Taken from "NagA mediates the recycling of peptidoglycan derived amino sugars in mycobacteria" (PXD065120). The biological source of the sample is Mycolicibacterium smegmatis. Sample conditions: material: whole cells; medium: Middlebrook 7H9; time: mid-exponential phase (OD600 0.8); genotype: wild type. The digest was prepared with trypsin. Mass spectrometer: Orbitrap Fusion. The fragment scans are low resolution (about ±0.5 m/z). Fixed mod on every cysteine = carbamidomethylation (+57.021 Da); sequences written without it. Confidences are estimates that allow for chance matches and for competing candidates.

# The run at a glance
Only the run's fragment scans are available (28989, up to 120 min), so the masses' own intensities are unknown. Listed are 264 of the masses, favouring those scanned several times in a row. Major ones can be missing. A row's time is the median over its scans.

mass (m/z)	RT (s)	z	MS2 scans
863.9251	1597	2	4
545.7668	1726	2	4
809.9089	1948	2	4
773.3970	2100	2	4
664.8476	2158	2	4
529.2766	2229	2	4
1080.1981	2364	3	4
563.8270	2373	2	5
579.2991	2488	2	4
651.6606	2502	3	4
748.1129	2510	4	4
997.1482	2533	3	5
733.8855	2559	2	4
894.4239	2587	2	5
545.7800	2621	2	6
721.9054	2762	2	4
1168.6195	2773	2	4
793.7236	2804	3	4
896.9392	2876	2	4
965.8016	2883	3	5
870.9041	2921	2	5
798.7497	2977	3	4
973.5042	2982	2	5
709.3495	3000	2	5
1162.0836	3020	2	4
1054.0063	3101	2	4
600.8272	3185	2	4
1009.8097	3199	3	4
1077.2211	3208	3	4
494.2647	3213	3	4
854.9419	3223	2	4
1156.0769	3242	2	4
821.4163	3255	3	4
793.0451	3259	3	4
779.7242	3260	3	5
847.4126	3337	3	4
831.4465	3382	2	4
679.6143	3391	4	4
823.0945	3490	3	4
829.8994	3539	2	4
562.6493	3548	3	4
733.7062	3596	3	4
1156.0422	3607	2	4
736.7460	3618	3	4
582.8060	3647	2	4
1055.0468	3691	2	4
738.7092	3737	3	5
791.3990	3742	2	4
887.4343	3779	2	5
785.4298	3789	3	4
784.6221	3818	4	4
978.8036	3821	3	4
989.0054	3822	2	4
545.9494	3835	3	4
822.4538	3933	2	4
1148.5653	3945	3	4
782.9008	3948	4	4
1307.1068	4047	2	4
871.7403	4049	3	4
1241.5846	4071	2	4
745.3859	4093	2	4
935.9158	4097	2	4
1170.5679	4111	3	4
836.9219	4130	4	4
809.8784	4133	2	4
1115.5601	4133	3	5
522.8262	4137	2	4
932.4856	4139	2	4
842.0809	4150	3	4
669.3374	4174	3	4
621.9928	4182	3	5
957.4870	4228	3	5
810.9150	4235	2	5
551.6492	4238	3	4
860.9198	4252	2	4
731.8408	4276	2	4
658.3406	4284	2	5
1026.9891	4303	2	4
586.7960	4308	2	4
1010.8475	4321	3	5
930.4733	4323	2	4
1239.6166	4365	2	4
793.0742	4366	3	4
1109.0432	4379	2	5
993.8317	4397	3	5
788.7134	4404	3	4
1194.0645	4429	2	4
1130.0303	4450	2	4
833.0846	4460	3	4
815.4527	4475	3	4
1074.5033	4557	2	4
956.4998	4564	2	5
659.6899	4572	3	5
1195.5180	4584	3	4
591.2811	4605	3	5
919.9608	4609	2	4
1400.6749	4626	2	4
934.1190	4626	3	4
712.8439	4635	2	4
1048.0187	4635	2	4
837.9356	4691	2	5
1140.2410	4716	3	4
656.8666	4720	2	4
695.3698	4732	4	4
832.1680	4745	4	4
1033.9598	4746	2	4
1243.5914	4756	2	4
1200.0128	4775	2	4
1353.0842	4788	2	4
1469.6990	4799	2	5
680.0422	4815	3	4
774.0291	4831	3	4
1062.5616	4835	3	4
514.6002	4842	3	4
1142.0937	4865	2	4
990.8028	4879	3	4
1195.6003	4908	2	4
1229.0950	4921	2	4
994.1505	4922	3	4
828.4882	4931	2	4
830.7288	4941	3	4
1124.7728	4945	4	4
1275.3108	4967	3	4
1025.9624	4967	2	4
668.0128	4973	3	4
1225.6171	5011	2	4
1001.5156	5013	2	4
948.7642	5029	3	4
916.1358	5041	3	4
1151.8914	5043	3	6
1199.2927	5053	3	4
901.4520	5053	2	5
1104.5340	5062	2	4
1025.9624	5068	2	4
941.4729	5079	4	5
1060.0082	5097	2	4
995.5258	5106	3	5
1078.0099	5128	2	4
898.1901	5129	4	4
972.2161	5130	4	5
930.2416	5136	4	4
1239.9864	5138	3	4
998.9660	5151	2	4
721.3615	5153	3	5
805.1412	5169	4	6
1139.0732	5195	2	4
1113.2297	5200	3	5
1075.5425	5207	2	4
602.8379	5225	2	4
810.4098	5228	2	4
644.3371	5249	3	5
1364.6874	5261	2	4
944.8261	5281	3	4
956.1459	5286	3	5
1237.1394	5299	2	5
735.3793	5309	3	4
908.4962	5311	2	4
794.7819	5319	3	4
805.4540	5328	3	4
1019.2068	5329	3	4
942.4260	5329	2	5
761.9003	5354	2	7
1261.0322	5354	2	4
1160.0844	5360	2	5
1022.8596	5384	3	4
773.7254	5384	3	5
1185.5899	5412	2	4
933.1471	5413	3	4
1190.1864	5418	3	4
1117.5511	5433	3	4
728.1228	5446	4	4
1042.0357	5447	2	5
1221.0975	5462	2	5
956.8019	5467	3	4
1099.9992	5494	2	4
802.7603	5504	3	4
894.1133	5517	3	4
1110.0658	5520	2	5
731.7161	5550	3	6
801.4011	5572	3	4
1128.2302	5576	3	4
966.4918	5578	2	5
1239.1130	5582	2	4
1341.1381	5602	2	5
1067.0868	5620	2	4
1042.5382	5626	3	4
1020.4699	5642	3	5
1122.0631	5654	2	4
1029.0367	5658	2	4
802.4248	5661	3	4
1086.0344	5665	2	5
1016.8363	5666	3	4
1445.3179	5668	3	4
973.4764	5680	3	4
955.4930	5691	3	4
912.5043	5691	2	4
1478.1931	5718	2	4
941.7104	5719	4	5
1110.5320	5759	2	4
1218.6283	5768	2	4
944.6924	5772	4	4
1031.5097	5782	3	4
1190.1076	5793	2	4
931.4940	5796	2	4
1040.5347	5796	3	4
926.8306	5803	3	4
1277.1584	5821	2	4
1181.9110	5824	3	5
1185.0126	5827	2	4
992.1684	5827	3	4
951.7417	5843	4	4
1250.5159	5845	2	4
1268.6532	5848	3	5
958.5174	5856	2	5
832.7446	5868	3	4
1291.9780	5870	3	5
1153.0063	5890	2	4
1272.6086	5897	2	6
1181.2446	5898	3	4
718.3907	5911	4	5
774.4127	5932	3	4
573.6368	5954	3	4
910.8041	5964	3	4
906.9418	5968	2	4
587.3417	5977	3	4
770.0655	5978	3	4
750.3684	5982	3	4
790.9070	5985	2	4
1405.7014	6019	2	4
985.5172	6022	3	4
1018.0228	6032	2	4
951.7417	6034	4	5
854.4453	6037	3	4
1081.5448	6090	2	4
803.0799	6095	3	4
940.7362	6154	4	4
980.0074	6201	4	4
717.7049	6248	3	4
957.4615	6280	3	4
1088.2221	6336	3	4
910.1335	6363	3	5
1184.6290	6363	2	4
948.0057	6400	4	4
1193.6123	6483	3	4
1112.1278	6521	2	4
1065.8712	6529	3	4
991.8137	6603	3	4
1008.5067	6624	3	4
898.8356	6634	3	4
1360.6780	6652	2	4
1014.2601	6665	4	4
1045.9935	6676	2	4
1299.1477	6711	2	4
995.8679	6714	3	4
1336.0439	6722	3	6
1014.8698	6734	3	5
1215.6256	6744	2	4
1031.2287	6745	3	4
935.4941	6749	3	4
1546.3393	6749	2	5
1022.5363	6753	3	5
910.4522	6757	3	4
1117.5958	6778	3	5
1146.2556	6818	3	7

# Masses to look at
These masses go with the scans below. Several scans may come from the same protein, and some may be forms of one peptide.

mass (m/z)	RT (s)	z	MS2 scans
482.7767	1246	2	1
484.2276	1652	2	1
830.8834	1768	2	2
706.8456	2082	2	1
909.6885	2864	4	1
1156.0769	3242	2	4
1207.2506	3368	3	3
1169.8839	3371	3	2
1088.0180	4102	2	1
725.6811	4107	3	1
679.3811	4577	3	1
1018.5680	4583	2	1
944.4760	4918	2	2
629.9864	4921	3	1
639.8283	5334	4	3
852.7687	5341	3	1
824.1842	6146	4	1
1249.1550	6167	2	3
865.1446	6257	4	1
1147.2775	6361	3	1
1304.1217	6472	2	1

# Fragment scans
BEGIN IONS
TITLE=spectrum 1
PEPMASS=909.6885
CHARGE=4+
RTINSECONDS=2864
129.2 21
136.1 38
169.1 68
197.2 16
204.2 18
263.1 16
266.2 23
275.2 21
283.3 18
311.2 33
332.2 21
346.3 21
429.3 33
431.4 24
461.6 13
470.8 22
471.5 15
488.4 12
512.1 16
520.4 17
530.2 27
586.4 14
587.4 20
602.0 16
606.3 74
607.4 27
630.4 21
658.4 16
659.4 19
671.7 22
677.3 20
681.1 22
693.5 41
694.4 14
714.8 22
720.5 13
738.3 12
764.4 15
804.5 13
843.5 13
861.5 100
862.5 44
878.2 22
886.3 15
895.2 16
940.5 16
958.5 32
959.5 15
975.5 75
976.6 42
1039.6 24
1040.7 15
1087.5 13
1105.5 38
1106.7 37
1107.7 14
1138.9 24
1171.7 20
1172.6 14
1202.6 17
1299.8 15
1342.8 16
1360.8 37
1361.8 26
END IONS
Candidates:
  KVVHTSSGGSVYGTPPAYPTSEDM(+15.99)PVNPASPYAAGK | 99%
Explained peaks: 204.2: y2+; 275.2: y3+; 346.3: y4+; 606.3: y6+; 693.5: y7+; 764.4: y8+; 861.5: y9+; 431.4: y9++; 975.5: y10+; 488.4: y10++; 1171.7: y12+; 586.4: y12++; 283.3: b5++; 940.5: b10+; 470.8: b10++; 1039.6: b11+; 520.4: b11++; 1202.6: b12+; 602.0: b12++; 630.4: b13++; 1360.8: b14+; 681.1: b14++; 895.2: b18++; 129.2: y1-H2O+; 843.5: y9-H2O+; 1342.8: b14-H2O+; 886.3: b18-H2O++; 958.5: b28+++ or y10-NH3+; 136.1: Imm-Y; 607.4: y6+ isotope; 694.4: y7+ isotope; 862.5: y9+ isotope; 976.6: y10+ isotope; 1040.7: b11+ isotope; 1172.6: y12+ isotope; 1361.8: b14+ isotope

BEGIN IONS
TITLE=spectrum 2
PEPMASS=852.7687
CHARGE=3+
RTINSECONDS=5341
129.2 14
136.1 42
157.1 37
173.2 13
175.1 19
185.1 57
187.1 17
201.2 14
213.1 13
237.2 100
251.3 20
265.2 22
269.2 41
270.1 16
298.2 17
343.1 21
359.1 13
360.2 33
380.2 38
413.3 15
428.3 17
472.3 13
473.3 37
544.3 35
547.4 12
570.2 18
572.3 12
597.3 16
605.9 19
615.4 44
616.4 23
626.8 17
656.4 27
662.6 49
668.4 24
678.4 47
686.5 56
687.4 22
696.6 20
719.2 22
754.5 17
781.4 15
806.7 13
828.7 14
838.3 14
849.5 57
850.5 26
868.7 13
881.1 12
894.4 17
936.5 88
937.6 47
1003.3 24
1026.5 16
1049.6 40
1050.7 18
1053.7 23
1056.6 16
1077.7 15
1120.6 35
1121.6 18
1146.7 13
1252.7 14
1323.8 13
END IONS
Candidates:
  TYDATMSLENLNFHLKPGAALHI | 90%
Explained peaks: 269.2: y2+; 678.4: y7+; 806.7: y8+; 1056.6: y10+; 894.4: y16++; 1003.3: y18++; 1053.7: y19++; 1146.7: y21++; 265.2: b2+; 380.2: b3+; 828.7: y15-H2O++; 668.4: b12-H2O++; 237.2: a2+; 136.1: Imm-Y

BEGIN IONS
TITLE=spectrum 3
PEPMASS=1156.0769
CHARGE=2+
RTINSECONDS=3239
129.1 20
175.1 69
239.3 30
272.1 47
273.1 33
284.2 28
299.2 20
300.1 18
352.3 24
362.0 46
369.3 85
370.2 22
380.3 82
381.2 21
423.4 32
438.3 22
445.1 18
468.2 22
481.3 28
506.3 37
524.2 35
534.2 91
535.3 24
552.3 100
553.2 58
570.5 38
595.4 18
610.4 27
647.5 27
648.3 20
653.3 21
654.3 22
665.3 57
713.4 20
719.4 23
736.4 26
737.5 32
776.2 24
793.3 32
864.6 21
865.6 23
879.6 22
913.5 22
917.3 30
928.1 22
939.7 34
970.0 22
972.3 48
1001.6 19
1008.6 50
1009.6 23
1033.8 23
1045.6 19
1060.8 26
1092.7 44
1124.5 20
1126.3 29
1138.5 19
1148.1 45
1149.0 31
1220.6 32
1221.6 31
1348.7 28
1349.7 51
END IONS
Candidates:
  ELHTAIAGAVGAPDEPEFHPPR | 99%
Explained peaks: 175.1: y1+; 272.1: y2+; 369.3: y3+; 506.3: y4+; 653.3: y5+; 879.6: y7+; 1008.6: y8+; 1220.6: y10+; 1348.7: y12+; 380.3: b3+; 481.3: b4+; 552.3: b5+; 665.3: b6+; 736.4: b7+; 793.3: b8+; 864.6: b9+; 534.2: b5-H2O+; 647.5: b6-H2O+; 719.4: b7-NH3+; 352.3: a3+ or y3-NH3+; 370.2: y3+ isotope; 381.2: b3+ isotope; 535.3: b5-H2O+ isotope; 1009.6: y8+ isotope; 1221.6: y10+ isotope

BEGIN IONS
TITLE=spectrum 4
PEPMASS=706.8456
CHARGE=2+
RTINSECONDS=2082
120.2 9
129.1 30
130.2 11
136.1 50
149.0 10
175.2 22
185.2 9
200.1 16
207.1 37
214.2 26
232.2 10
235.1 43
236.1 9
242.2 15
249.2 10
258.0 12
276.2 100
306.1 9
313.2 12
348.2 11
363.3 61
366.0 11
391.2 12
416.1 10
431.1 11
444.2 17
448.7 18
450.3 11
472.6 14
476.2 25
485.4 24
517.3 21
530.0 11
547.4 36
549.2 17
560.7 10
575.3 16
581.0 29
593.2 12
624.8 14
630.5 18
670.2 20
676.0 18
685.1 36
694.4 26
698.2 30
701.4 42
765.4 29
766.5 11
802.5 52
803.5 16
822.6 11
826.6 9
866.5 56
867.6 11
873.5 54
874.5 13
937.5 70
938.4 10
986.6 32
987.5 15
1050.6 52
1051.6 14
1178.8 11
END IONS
Candidates:
  YAQLATAM(+15.99)GVDTR | 99%
Explained peaks: 175.2: y1+; 276.2: y2+; 391.2: y3+; 694.4: y6+; 765.4: y7+; 866.5: y8+; 937.5: y9+; 1050.6: y10+; 1178.8: y11+; 235.1: b2+; 363.3: b3+; 476.2: b4+; 701.4: b7-H2O+; 207.1: a2+; 547.4: y5+ or b5+; 698.2: prec-H2O++; 766.5: y7+ isotope; 867.6: y8+ isotope; 938.4: y9+ isotope; 1051.6: y10+ isotope

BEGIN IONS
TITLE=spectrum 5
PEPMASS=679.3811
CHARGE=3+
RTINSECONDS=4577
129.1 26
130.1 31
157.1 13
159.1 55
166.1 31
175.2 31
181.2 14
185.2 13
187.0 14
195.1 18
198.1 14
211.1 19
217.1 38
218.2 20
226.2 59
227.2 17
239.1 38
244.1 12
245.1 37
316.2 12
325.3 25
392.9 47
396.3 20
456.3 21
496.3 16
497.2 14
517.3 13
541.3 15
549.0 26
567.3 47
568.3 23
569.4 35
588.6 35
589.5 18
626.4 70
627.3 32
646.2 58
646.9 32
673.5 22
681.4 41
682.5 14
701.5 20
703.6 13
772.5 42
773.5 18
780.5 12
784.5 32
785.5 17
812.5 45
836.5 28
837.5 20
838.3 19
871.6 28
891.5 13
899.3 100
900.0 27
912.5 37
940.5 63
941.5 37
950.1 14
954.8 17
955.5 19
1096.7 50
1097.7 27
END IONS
Candidates:
  AREVLGWQPQVALAEGIAK | 99%
Explained peaks: 218.2: y2+; 517.3: y5+; 701.5: y7+; 772.5: y8+; 871.6: y9+; 1096.7: y11+; 549.0: y11++; 456.3: b4+; 569.4: b5+; 626.4: b6+; 812.5: b7+; 940.5: b8+; 129.1: y1-H2O+; 211.1: b2-NH3+; 541.3: a5+; 673.5: prec-H2O+++; 159.1: Imm-W; 627.3: b6+ isotope; 773.5: y8+ isotope; 941.5: b8+ isotope; 1097.7: y11+ isotope

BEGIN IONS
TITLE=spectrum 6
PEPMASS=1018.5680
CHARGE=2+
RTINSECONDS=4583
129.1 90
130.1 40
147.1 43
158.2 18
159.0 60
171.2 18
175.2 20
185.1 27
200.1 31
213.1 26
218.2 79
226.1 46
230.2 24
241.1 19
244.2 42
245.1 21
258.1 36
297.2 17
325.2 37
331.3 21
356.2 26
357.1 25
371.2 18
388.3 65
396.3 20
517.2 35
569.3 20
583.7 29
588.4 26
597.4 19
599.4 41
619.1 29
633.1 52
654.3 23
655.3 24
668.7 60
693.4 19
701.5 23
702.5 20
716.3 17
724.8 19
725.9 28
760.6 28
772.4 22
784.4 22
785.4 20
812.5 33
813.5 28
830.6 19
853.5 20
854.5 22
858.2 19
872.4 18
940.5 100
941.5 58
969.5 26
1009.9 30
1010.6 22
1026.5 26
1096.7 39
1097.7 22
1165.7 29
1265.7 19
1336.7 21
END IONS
The same neutral mass as scan 5, in a different charge state and at about the same time. The peaks in common include that scan's b5+, b7+, b8+, y2+, y5+, y7+, y8+ and y11+.
Candidates:
  AREVLGWQPQVALAEGIAK | 99%
Explained peaks: 147.1: y1+; 218.2: y2+; 331.3: y3+; 388.3: y4+; 517.2: y5+; 588.4: y6+; 701.5: y7+; 772.4: y8+; 1096.7: y11+; 569.3: b5+; 812.5: b7+; 940.5: b8+; 1165.7: b10+; 633.1: b11++; 760.6: b14++; 129.1: y1-H2O+; 784.4: a7+; 200.1: a2+ or y2-H2O+; 853.5: y9-H2O+ or b16++; 1009.9: prec-H2O++; 159.0: Imm-W; 941.5: b8+ isotope; 1097.7: y11+ isotope

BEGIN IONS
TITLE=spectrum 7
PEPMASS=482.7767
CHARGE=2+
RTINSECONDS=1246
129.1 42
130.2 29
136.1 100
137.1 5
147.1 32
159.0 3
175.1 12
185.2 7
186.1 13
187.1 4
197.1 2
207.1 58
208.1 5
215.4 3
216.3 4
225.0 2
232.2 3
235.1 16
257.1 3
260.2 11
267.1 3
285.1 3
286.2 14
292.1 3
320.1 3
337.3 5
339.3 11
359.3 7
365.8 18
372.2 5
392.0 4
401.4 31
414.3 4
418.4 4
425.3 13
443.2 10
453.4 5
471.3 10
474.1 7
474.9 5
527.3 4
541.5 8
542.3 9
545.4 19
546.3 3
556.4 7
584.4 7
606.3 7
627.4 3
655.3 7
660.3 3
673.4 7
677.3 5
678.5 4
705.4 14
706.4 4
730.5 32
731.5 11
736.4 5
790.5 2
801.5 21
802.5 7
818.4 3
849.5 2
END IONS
Candidates:
  YAGKGEVIK | 99%
Explained peaks: 147.1: y1+; 260.2: y2+; 359.3: y3+; 545.4: y5+; 673.4: y6+; 730.5: y7+; 365.8: y7++; 801.5: y8+; 401.4: y8++; 235.1: b2+; 292.1: b3+; 606.3: b6+; 705.4: b7+; 818.4: b8+; 129.1: y1-H2O+; 471.3: y4-NH3+; 527.3: y5-H2O+; 655.3: y6-H2O+; 207.1: a2+; 546.3: y5+ isotope; 706.4: b7+ isotope; 731.5: y7+ isotope; 802.5: y8+ isotope

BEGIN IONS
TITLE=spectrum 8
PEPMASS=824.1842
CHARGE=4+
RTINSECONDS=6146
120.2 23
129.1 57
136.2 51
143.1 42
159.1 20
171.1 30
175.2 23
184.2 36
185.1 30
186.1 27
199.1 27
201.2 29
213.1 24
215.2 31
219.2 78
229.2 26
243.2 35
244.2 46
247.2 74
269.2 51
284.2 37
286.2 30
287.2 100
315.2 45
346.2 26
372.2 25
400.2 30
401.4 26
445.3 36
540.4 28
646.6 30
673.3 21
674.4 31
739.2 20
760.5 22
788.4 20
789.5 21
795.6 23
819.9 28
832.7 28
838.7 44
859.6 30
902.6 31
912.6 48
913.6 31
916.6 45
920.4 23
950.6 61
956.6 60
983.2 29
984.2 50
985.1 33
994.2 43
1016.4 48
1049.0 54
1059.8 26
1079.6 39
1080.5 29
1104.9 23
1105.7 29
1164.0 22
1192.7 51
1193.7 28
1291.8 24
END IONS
Candidates:
  GSGIIEELTGKIEYQGVEVVLYDKVESNPK | 99%
Explained peaks: 244.2: y2+; 445.3: y4+; 673.3: y6+; 916.6: y8+; 1079.6: y9+; 1192.7: y10+; 1291.8: y11+; 646.6: y11++; 760.5: y13++; 902.6: y16++; 984.2: y17++; 832.7: y22+++; 956.6: y25+++; 994.2: y26+++; 315.2: b4+; 129.1: y1-H2O+; 184.2: b3-H2O+; 540.4: y9++ or b6-NH3+; 838.7: y15++ or b16++; 819.9: prec-H2O++++; 136.2: Imm-Y; 1080.5: y9+ isotope; 1193.7: y10+ isotope

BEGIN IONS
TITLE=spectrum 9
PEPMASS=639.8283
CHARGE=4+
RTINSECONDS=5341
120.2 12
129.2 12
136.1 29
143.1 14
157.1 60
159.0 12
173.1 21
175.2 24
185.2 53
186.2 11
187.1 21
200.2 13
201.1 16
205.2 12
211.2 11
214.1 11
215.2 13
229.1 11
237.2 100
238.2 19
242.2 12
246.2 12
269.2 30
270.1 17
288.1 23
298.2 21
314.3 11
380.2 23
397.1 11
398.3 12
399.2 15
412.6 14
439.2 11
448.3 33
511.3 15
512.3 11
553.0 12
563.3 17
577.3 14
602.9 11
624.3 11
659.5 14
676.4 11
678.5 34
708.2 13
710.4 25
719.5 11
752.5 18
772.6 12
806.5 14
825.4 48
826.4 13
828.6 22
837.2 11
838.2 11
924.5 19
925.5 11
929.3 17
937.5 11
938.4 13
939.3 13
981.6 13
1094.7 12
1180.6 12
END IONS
The same neutral mass as scan 2, at another charge and at about the same time. Shared peaks include scan 2's b3+, y2+, y7+ and y8+.
Candidates:
  TYDATMSLENLNFHLKPGAALHI | 90%
Explained peaks: 269.2: y2+; 678.5: y7+; 806.5: y8+; 937.5: y17++; 380.2: b3+; 563.3: y6-H2O+; 237.2: a2+; 659.5: y12++ or b17+++; 120.2: Imm-F; 136.1: Imm-Y

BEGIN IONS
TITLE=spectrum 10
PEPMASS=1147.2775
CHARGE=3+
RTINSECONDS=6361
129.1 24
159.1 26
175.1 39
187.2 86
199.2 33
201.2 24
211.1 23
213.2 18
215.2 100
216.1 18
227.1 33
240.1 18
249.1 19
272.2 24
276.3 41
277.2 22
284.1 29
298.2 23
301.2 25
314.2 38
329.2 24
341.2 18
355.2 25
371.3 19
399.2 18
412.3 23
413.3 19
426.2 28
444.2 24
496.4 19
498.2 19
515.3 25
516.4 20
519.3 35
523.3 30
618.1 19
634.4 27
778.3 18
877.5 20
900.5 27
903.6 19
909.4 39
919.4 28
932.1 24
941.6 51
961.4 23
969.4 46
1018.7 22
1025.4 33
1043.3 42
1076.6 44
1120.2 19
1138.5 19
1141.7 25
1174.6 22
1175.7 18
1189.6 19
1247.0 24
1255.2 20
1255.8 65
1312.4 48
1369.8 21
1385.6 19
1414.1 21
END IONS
Candidates:
  TLVTGAAGFIGSTLVDRLLADGHGVVGLDDLSSGR | 90%
Explained peaks: 175.1: y1+; 519.3: y5+; 634.4: y6+; 919.4: y9+; 1174.6: y12+; 969.4: y19++; 1255.2: y25++; 1385.6: y27++; 1414.1: y28++; 215.2: b2+; 314.2: b3+; 301.2: y3-H2O+; 187.2: a2+; 515.3: a6+; 1175.7: y12+ isotope

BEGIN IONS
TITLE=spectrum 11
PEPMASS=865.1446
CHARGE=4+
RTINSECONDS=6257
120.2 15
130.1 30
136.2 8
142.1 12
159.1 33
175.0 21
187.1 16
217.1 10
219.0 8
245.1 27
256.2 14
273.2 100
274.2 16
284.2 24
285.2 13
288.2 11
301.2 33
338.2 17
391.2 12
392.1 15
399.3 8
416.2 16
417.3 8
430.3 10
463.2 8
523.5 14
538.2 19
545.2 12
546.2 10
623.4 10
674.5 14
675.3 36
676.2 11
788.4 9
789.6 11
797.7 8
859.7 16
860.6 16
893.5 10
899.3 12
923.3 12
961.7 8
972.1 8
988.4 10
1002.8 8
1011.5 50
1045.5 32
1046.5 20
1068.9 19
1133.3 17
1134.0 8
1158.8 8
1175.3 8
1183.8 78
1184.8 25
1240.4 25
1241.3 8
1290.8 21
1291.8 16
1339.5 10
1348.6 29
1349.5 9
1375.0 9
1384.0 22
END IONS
Candidates:
  NWDEFADTLTEDVRGDYGQSLGEALHFTDR | 99%
Explained peaks: 175.0: y1+; 391.2: y3+; 538.2: y4+; 675.3: y5+; 338.2: y5++; 788.4: y6+; 430.3: y7++; 988.4: y8+; 1045.5: y9+; 523.5: y9++; 623.4: y11++; 797.7: y14++; 961.7: y17++; 1011.5: y18++; 674.5: y18+++; 1068.9: y19++; 1133.3: y20++; 1183.8: y21++; 789.6: y21+++; 1240.4: y22++; 1290.8: y23++; 1348.6: y24++; 899.3: y24+++; 972.1: y26+++; 301.2: b2+; 416.2: b3+; 545.2: b4+; 284.2: b2-NH3+; 399.3: b3-NH3+; 273.2: a2+; 120.2: Imm-F; 136.2: Imm-Y; 159.1: Imm-W; 676.2: y5+ isotope; 1046.5: y9+ isotope

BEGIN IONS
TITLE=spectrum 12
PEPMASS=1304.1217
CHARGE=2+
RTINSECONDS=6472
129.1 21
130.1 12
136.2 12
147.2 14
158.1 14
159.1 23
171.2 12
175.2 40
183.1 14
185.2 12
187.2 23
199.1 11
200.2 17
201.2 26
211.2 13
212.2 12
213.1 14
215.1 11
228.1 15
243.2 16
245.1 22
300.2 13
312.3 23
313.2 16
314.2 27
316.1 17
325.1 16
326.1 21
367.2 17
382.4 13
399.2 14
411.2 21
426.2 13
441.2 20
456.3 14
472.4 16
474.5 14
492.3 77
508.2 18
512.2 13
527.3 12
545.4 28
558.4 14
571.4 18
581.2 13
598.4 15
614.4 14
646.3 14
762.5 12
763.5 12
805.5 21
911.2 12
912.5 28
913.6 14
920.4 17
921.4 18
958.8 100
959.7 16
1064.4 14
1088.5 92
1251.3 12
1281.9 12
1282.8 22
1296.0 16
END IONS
Candidates:
  IFGDGSDTRDYVFVDDVVDAFVR | 90%
Explained peaks: 175.2: y1+; 492.3: y4+; 805.5: y7+; 920.4: y8+; 1281.9: y11+; 958.8: y16++; 1088.5: y19++; 1064.4: b10+; 158.1: y1-NH3+; 243.2: b2-H2O+; 300.2: b3-H2O+; 472.4: b5-H2O+; 921.4: a9+; 136.2: Imm-Y

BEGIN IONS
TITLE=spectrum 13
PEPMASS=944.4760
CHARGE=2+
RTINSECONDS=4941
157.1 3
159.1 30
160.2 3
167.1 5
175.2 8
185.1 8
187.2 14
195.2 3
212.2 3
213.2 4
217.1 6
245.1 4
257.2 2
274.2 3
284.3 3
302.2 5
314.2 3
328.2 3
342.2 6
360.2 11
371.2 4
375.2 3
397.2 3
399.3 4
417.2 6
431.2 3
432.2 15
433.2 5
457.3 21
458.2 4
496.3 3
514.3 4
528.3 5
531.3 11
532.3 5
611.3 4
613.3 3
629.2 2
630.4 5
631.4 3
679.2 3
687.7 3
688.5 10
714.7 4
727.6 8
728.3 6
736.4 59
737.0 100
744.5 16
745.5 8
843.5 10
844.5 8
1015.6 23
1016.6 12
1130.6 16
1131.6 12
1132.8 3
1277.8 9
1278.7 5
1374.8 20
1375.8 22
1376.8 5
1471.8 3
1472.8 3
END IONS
Candidates:
  SVDDPPFDATVNVVGTVR | 99%
Explained peaks: 175.2: y1+; 375.2: y3+; 432.2: y4+; 531.3: y5+; 630.4: y6+; 744.5: y7+; 843.5: y8+; 1015.6: y10+; 1130.6: y11+; 1277.8: y12+; 1374.8: y13+; 1471.8: y14+; 736.4: y14++; 187.2: b2+; 302.2: b3+; 417.2: b4+; 514.3: b5+; 611.3: b6+; 157.1: y1-H2O+; 257.2: y2-NH3+; 613.3: y6-NH3+; 399.3: b4-H2O+; 496.3: b5-H2O+; 159.1: a2+; 727.6: y14-H2O++ or y7-NH3+; 433.2: y4+ isotope; 532.3: y5+ isotope; 745.5: y7+ isotope; 1016.6: y10+ isotope; 1131.6: y11+ isotope; 1278.7: y12+ isotope; 1472.8: y14+ isotope

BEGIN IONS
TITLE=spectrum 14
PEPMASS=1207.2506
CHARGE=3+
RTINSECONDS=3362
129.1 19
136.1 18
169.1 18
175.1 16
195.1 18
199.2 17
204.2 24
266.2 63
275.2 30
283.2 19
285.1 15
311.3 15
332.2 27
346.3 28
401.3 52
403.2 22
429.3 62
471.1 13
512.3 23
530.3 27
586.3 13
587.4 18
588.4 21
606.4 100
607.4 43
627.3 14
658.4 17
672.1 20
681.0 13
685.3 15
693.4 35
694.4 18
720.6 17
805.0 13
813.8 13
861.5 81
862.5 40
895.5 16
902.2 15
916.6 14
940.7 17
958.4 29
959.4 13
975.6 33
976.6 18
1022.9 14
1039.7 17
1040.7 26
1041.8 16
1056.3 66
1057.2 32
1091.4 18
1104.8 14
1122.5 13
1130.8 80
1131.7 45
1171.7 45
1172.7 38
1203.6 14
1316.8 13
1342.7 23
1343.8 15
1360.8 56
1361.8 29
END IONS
Compared with scan 1, the neutral mass is about 15.99 Da lighter. The peaks in common include scan 1's y2+, y3+, y4+, y6+, y7+, y9+, y10+ and y12+.
Candidates:
  KVVHTSSGGSVYGTPPAYPTSEDMPVNPASPYAAGK | 90%
Explained peaks: 204.2: y2+; 275.2: y3+; 346.3: y4+; 606.4: y6+; 693.4: y7+; 861.5: y9+; 975.6: y10+; 1171.7: y12+; 916.6: y18++; 1130.8: y22++; 283.2: b5++; 1039.7: b11+; 1360.8: b14+; 681.0: b14++; 129.1: y1-H2O+; 588.4: y6-H2O+; 1342.7: b14-H2O+; 136.1: Imm-Y; 607.4: y6+ isotope; 694.4: y7+ isotope; 862.5: y9+ isotope; 976.6: y10+ isotope; 1172.7: y12+ isotope; 1343.8: b14-H2O+ isotope; 1361.8: b14+ isotope

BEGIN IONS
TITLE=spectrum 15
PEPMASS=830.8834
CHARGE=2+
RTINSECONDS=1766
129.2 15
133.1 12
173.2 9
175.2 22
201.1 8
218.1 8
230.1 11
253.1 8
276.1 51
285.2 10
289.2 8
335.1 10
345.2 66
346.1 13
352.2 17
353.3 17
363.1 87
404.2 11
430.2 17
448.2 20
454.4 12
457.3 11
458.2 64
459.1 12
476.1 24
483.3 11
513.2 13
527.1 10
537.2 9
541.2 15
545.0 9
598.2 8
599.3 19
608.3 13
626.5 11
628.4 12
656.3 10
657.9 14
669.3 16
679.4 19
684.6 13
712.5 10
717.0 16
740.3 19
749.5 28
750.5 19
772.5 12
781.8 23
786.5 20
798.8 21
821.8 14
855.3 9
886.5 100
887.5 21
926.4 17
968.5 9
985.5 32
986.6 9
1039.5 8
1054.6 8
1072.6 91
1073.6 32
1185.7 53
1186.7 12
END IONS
Candidates:
  CDSIISVGGGSSHDAAK | 99%
Explained peaks: 218.1: y2+; 289.2: y3+; 404.2: y4+; 541.2: y5+; 628.4: y6+; 772.5: y8+; 886.5: y10+; 985.5: y11+; 1072.6: y12+; 1185.7: y13+; 276.1: b2+; 363.1: b3+; 476.1: b4+; 129.2: y1-H2O+; 201.1: y2-NH3+; 968.5: y11-NH3+; 1054.6: y12-H2O+; 345.2: b3-H2O+; 458.2: b4-H2O+; 133.1: a1+; 335.1: a3+; 448.2: a4+; 459.1: b4-H2O+ isotope; 887.5: y10+ isotope; 986.6: y11+ isotope; 1073.6: y12+ isotope; 1186.7: y13+ isotope

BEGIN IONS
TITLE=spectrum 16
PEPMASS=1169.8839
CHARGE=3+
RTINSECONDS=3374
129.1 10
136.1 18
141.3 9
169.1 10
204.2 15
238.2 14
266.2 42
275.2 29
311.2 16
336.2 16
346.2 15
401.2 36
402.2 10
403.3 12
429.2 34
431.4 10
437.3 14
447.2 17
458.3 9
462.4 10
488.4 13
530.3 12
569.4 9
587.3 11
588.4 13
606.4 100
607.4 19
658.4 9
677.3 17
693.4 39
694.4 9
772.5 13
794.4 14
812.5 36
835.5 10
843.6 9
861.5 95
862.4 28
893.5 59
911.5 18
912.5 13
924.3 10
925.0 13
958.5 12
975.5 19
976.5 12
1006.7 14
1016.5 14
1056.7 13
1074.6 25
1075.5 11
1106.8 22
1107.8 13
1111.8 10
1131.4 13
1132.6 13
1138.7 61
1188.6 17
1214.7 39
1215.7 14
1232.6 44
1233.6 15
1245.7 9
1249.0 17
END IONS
Relative to scan 1, this peptide measures about 128.10 Da lighter. The peaks in common include that scan's y3+, y4+, y6+, y7+, y9+, y9++, y10+ and y10++. Moved by the same mass: that scan's b10+ to 812.5 (b9+ here), b11+ to 911.5 (b10+ here), b14+ to 1232.6 (b13+ here).
Candidates:
  VVHTSSGGSVYGTPPAYPTSEDM(+15.99)PVNPASPYAAGK | 90%
Explained peaks: 204.2: y2+; 275.2: y3+; 346.2: y4+; 606.4: y6+; 693.4: y7+; 861.5: y9+; 431.4: y9++; 975.5: y10+; 488.4: y10++; 924.3: y18++; 1138.7: y22++; 336.2: b3+; 437.3: b4+; 812.5: b9+; 911.5: b10+; 1232.6: b13+; 129.1: y1-H2O+; 958.5: y10-NH3+; 794.4: b9-H2O+; 893.5: b10-H2O+; 1214.7: b13-H2O+; 1074.6: y11+ or b11+; 136.1: Imm-Y; 607.4: y6+ isotope; 694.4: y7+ isotope; 862.4: y9+ isotope; 912.5: b10+ isotope; 976.5: y10+ isotope; 1215.7: b13-H2O+ isotope; 1233.6: b13+ isotope

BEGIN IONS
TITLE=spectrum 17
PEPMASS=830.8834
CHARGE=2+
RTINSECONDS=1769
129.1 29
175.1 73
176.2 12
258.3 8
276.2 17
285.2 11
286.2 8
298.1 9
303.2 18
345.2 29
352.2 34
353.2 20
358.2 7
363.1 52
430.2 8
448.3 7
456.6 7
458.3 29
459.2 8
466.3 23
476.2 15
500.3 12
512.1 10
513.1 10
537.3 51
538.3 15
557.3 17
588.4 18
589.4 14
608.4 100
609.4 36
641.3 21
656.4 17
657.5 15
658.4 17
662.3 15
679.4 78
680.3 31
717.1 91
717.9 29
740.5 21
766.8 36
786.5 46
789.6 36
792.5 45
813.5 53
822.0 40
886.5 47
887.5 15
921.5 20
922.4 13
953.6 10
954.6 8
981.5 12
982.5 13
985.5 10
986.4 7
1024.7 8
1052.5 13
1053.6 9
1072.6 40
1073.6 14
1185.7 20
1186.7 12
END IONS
The same precursor as scan 15 and at about the same time. Recurring here: scan 15's b2+, b3+, b4+, y10+, y11+, y12+ and y13+.
Candidates:
  CDSIISVGGGSSHDAAK | 90%
Explained peaks: 886.5: y10+; 985.5: y11+; 1072.6: y12+; 1185.7: y13+; 276.2: b2+; 363.1: b3+; 476.2: b4+; 129.1: y1-H2O+; 258.3: b2-H2O+; 345.2: b3-H2O+; 458.3: b4-H2O+; 658.4: b6-H2O+; 448.3: a4+; 822.0: prec-H2O++; 459.2: b4-H2O+ isotope; 887.5: y10+ isotope; 986.4: y11+ isotope; 1073.6: y12+ isotope; 1186.7: y13+ isotope

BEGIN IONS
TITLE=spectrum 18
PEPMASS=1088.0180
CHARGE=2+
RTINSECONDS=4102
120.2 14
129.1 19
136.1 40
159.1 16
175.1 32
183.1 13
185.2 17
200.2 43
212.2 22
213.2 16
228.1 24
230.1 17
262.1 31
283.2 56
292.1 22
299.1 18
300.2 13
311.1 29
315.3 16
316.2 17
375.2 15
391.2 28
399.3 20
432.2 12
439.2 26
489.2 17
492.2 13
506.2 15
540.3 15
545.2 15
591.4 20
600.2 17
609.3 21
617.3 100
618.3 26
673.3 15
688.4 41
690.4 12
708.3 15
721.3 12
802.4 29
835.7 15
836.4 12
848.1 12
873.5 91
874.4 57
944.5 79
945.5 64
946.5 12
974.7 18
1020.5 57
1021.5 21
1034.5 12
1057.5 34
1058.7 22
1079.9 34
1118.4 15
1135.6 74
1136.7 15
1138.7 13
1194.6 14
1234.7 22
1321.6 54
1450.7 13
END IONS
Candidates:
  NLYDLDCSHIAPANVYGPR | 99%
Explained peaks: 175.1: y1+; 492.2: y4+; 591.4: y5+; 873.5: y8+; 944.5: y9+; 1057.5: y10+; 1194.6: y11+; 721.3: y13++; 835.7: y15++; 974.7: y17++; 228.1: b2+; 391.2: b3+; 506.2: b4+; 1118.4: b9+; 311.1: y3-H2O+; 688.4: y6-NH3+; 489.2: b4-NH3+; 200.2: a2+; 1079.9: prec-NH3++; 136.1: Imm-Y; 874.4: y8+ isotope; 1058.7: y10+ isotope

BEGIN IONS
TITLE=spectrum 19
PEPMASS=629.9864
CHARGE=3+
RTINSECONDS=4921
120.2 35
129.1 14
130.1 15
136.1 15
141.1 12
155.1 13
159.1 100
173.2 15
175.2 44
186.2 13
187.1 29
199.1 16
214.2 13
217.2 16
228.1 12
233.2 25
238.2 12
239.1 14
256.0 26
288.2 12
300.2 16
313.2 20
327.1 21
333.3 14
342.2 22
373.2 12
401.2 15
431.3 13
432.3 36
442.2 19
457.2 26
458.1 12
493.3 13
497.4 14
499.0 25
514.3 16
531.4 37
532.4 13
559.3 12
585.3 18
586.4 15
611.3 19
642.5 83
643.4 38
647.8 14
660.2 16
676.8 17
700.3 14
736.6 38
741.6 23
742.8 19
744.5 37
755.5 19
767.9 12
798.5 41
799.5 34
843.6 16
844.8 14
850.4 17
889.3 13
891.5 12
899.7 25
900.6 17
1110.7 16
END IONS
The same neutral mass as scan 13, at another charge and at about the same time. Recurring here: that scan's b2+, b6+, y1+, y4+, y5+, y7+, y8+ and y14++.
Candidates:
  SVDDPPFDATVNVVGTVR | 99%
Explained peaks: 175.2: y1+; 432.3: y4+; 531.4: y5+; 744.5: y7+; 843.6: y8+; 736.6: y14++; 187.1: b2+; 611.3: b6+; 159.1: a2+; 120.2: Imm-F; 532.4: y5+ isotope

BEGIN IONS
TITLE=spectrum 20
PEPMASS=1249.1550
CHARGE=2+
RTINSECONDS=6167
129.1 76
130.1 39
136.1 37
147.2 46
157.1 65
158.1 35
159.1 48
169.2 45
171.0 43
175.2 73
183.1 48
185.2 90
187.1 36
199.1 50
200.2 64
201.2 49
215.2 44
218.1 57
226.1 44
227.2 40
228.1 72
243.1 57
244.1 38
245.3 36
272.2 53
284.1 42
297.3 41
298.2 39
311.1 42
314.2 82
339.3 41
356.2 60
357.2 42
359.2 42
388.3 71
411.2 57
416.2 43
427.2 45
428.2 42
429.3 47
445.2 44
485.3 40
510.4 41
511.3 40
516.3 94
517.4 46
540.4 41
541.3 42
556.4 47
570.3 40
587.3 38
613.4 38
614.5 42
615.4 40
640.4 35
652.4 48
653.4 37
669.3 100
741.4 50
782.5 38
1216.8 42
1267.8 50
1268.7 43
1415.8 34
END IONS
Candidates:
  AIELNQIWDFPIKEFHPFPR | 99%
Explained peaks: 175.2: y1+; 272.2: y2+; 516.3: y4+; 1267.8: y10+; 185.2: b2+; 314.2: b3+; 427.2: b4+; 541.3: b5+; 669.3: b6+; 782.5: b7+; 157.1: a2+ or y1-H2O+; 159.1: Imm-W; 1268.7: y10+ isotope

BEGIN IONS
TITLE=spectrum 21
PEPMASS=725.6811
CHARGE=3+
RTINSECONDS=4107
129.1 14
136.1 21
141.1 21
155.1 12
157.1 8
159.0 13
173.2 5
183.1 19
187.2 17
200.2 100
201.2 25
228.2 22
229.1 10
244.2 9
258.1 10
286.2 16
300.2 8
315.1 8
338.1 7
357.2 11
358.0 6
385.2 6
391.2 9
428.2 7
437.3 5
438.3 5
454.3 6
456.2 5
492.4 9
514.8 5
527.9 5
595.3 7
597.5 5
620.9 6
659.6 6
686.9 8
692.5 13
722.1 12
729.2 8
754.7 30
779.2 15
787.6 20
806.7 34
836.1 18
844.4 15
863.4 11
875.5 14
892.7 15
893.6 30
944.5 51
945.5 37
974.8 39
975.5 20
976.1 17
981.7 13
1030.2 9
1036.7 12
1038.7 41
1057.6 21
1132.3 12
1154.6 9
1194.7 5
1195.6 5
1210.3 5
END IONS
The same neutral mass as scan 18, in a different charge state and at about the same time. The peaks in common include that scan's b2+, b3+, y4+, y9+, y10+, y11+ and y17++.
Candidates:
  NLYDLDCSHIAPANVYGPR | 90%
Explained peaks: 492.4: y4+; 437.3: y8++; 944.5: y9+; 1057.6: y10+; 1194.7: y11+; 779.2: y14++; 974.8: y17++; 228.2: b2+; 391.2: b3+; 157.1: y1-H2O+; 200.2: a2+; 136.1: Imm-Y; 945.5: y9+ isotope

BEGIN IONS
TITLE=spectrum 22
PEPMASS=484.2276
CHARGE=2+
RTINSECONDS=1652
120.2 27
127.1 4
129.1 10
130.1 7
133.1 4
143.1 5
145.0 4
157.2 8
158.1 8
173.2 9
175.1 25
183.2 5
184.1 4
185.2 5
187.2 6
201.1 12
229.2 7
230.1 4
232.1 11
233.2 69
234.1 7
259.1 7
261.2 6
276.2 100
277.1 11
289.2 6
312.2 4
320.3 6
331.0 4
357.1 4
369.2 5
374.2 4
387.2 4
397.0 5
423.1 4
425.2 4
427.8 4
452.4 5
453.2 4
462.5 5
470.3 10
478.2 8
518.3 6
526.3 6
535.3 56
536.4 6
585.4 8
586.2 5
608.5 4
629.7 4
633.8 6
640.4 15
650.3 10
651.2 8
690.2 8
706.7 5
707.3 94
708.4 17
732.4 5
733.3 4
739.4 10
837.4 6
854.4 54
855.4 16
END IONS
Candidates:
  IFGDGSDTR | 99%
Explained peaks: 175.1: y1+; 276.2: y2+; 478.2: y4+; 535.3: y5+; 650.3: y6+; 707.3: y7+; 854.4: y8+; 261.2: b2+; 157.2: y1-H2O+; 158.1: y1-NH3+; 374.2: y3-NH3+; 518.3: y5-NH3+; 690.2: y7-NH3+; 837.4: y8-NH3+; 233.2: a2+; 120.2: Imm-F; 536.4: y5+ isotope; 708.4: y7+ isotope; 855.4: y8+ isotope

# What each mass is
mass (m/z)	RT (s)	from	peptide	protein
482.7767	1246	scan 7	YAGKGEVIK	Methanol:N,N-dimethyl-4-nitrosoaniline oxidoreductase (I7GAD7)
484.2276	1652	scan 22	IFGDGSDTR	MSMEG_6142
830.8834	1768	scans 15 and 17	CDSIISVGGGSSHDAAK	Methanol:N,N-dimethyl-4-nitrosoaniline oxidoreductase (I7GAD7)
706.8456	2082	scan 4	YAQLATAM(+15.99)GVDTR	Methanol:N,N-dimethyl-4-nitrosoaniline oxidoreductase (I7GAD7)
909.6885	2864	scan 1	KVVHTSSGGSVYGTPPAYPTSEDM(+15.99)PVNPASPYAAGK	MSMEG_6142
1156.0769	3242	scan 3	ELHTAIAGAVGAPDEPEFHPPR	MSMEG_6142
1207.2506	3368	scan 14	KVVHTSSGGSVYGTPPAYPTSEDMPVNPASPYAAGK	MSMEG_6142
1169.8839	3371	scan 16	VVHTSSGGSVYGTPPAYPTSEDM(+15.99)PVNPASPYAAGK	MSMEG_6142
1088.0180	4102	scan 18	NLYDLDCSHIAPANVYGPR	MSMEG_6142
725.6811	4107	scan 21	NLYDLDCSHIAPANVYGPR	MSMEG_6142
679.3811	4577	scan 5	AREVLGWQPQVALAEGIAK	MSMEG_6142
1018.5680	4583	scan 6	AREVLGWQPQVALAEGIAK	MSMEG_6142
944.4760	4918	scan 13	SVDDPPFDATVNVVGTVR	MSMEG_6142
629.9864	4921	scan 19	SVDDPPFDATVNVVGTVR	MSMEG_6142
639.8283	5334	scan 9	TYDATMSLENLNFHLKPGAALHI	SnoaL-like domain-containing protein (A0QQ58)
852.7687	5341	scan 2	TYDATMSLENLNFHLKPGAALHI	SnoaL-like domain-containing protein (A0QQ58)
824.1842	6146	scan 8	GSGIIEELTGKIEYQGVEVVLYDKVESNPK	Methanol:N,N-dimethyl-4-nitrosoaniline oxidoreductase (I7GAD7)
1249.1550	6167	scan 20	AIELNQIWDFPIKEFHPFPR	Methanol:N,N-dimethyl-4-nitrosoaniline oxidoreductase (I7GAD7)
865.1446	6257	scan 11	NWDEFADTLTEDVRGDYGQSLGEALHFTDR	SnoaL-like domain-containing protein (A0QQ58)
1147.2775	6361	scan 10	TLVTGAAGFIGSTLVDRLLADGHGVVGLDDLSSGR	MSMEG_6142
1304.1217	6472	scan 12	IFGDGSDTRDYVFVDDVVDAFVR	MSMEG_6142

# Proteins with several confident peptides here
- Scans 1, 3, 5, 6, 10, 12, 13, 14, 16, 18, 19, 21 and 22: 9 peptides of UDP-glucose 4-epimerase (MSMEG_6142, A0R5C5). These scans cover residues 3-37, 86-103, 115-150, 162-180, 205-227, 250-271 and 285-303 of its 313 residues.
- Scans 2, 9 and 11: 2 peptides of SnoaL-like domain-containing protein (MSMEG_0636, A0QQ58). These scans cover residues 31-60 and 139-161 of its 161 residues.
- Scans 4, 7, 8, 15, 17 and 20: 5 peptides of Methanol:N,N-dimethyl-4-nitrosoaniline oxidoreductase (MSMEI_6081, I7GAD7). These scans cover residues 2-21, 53-82, 98-114, 314-326 and 372-380 of its 423 residues.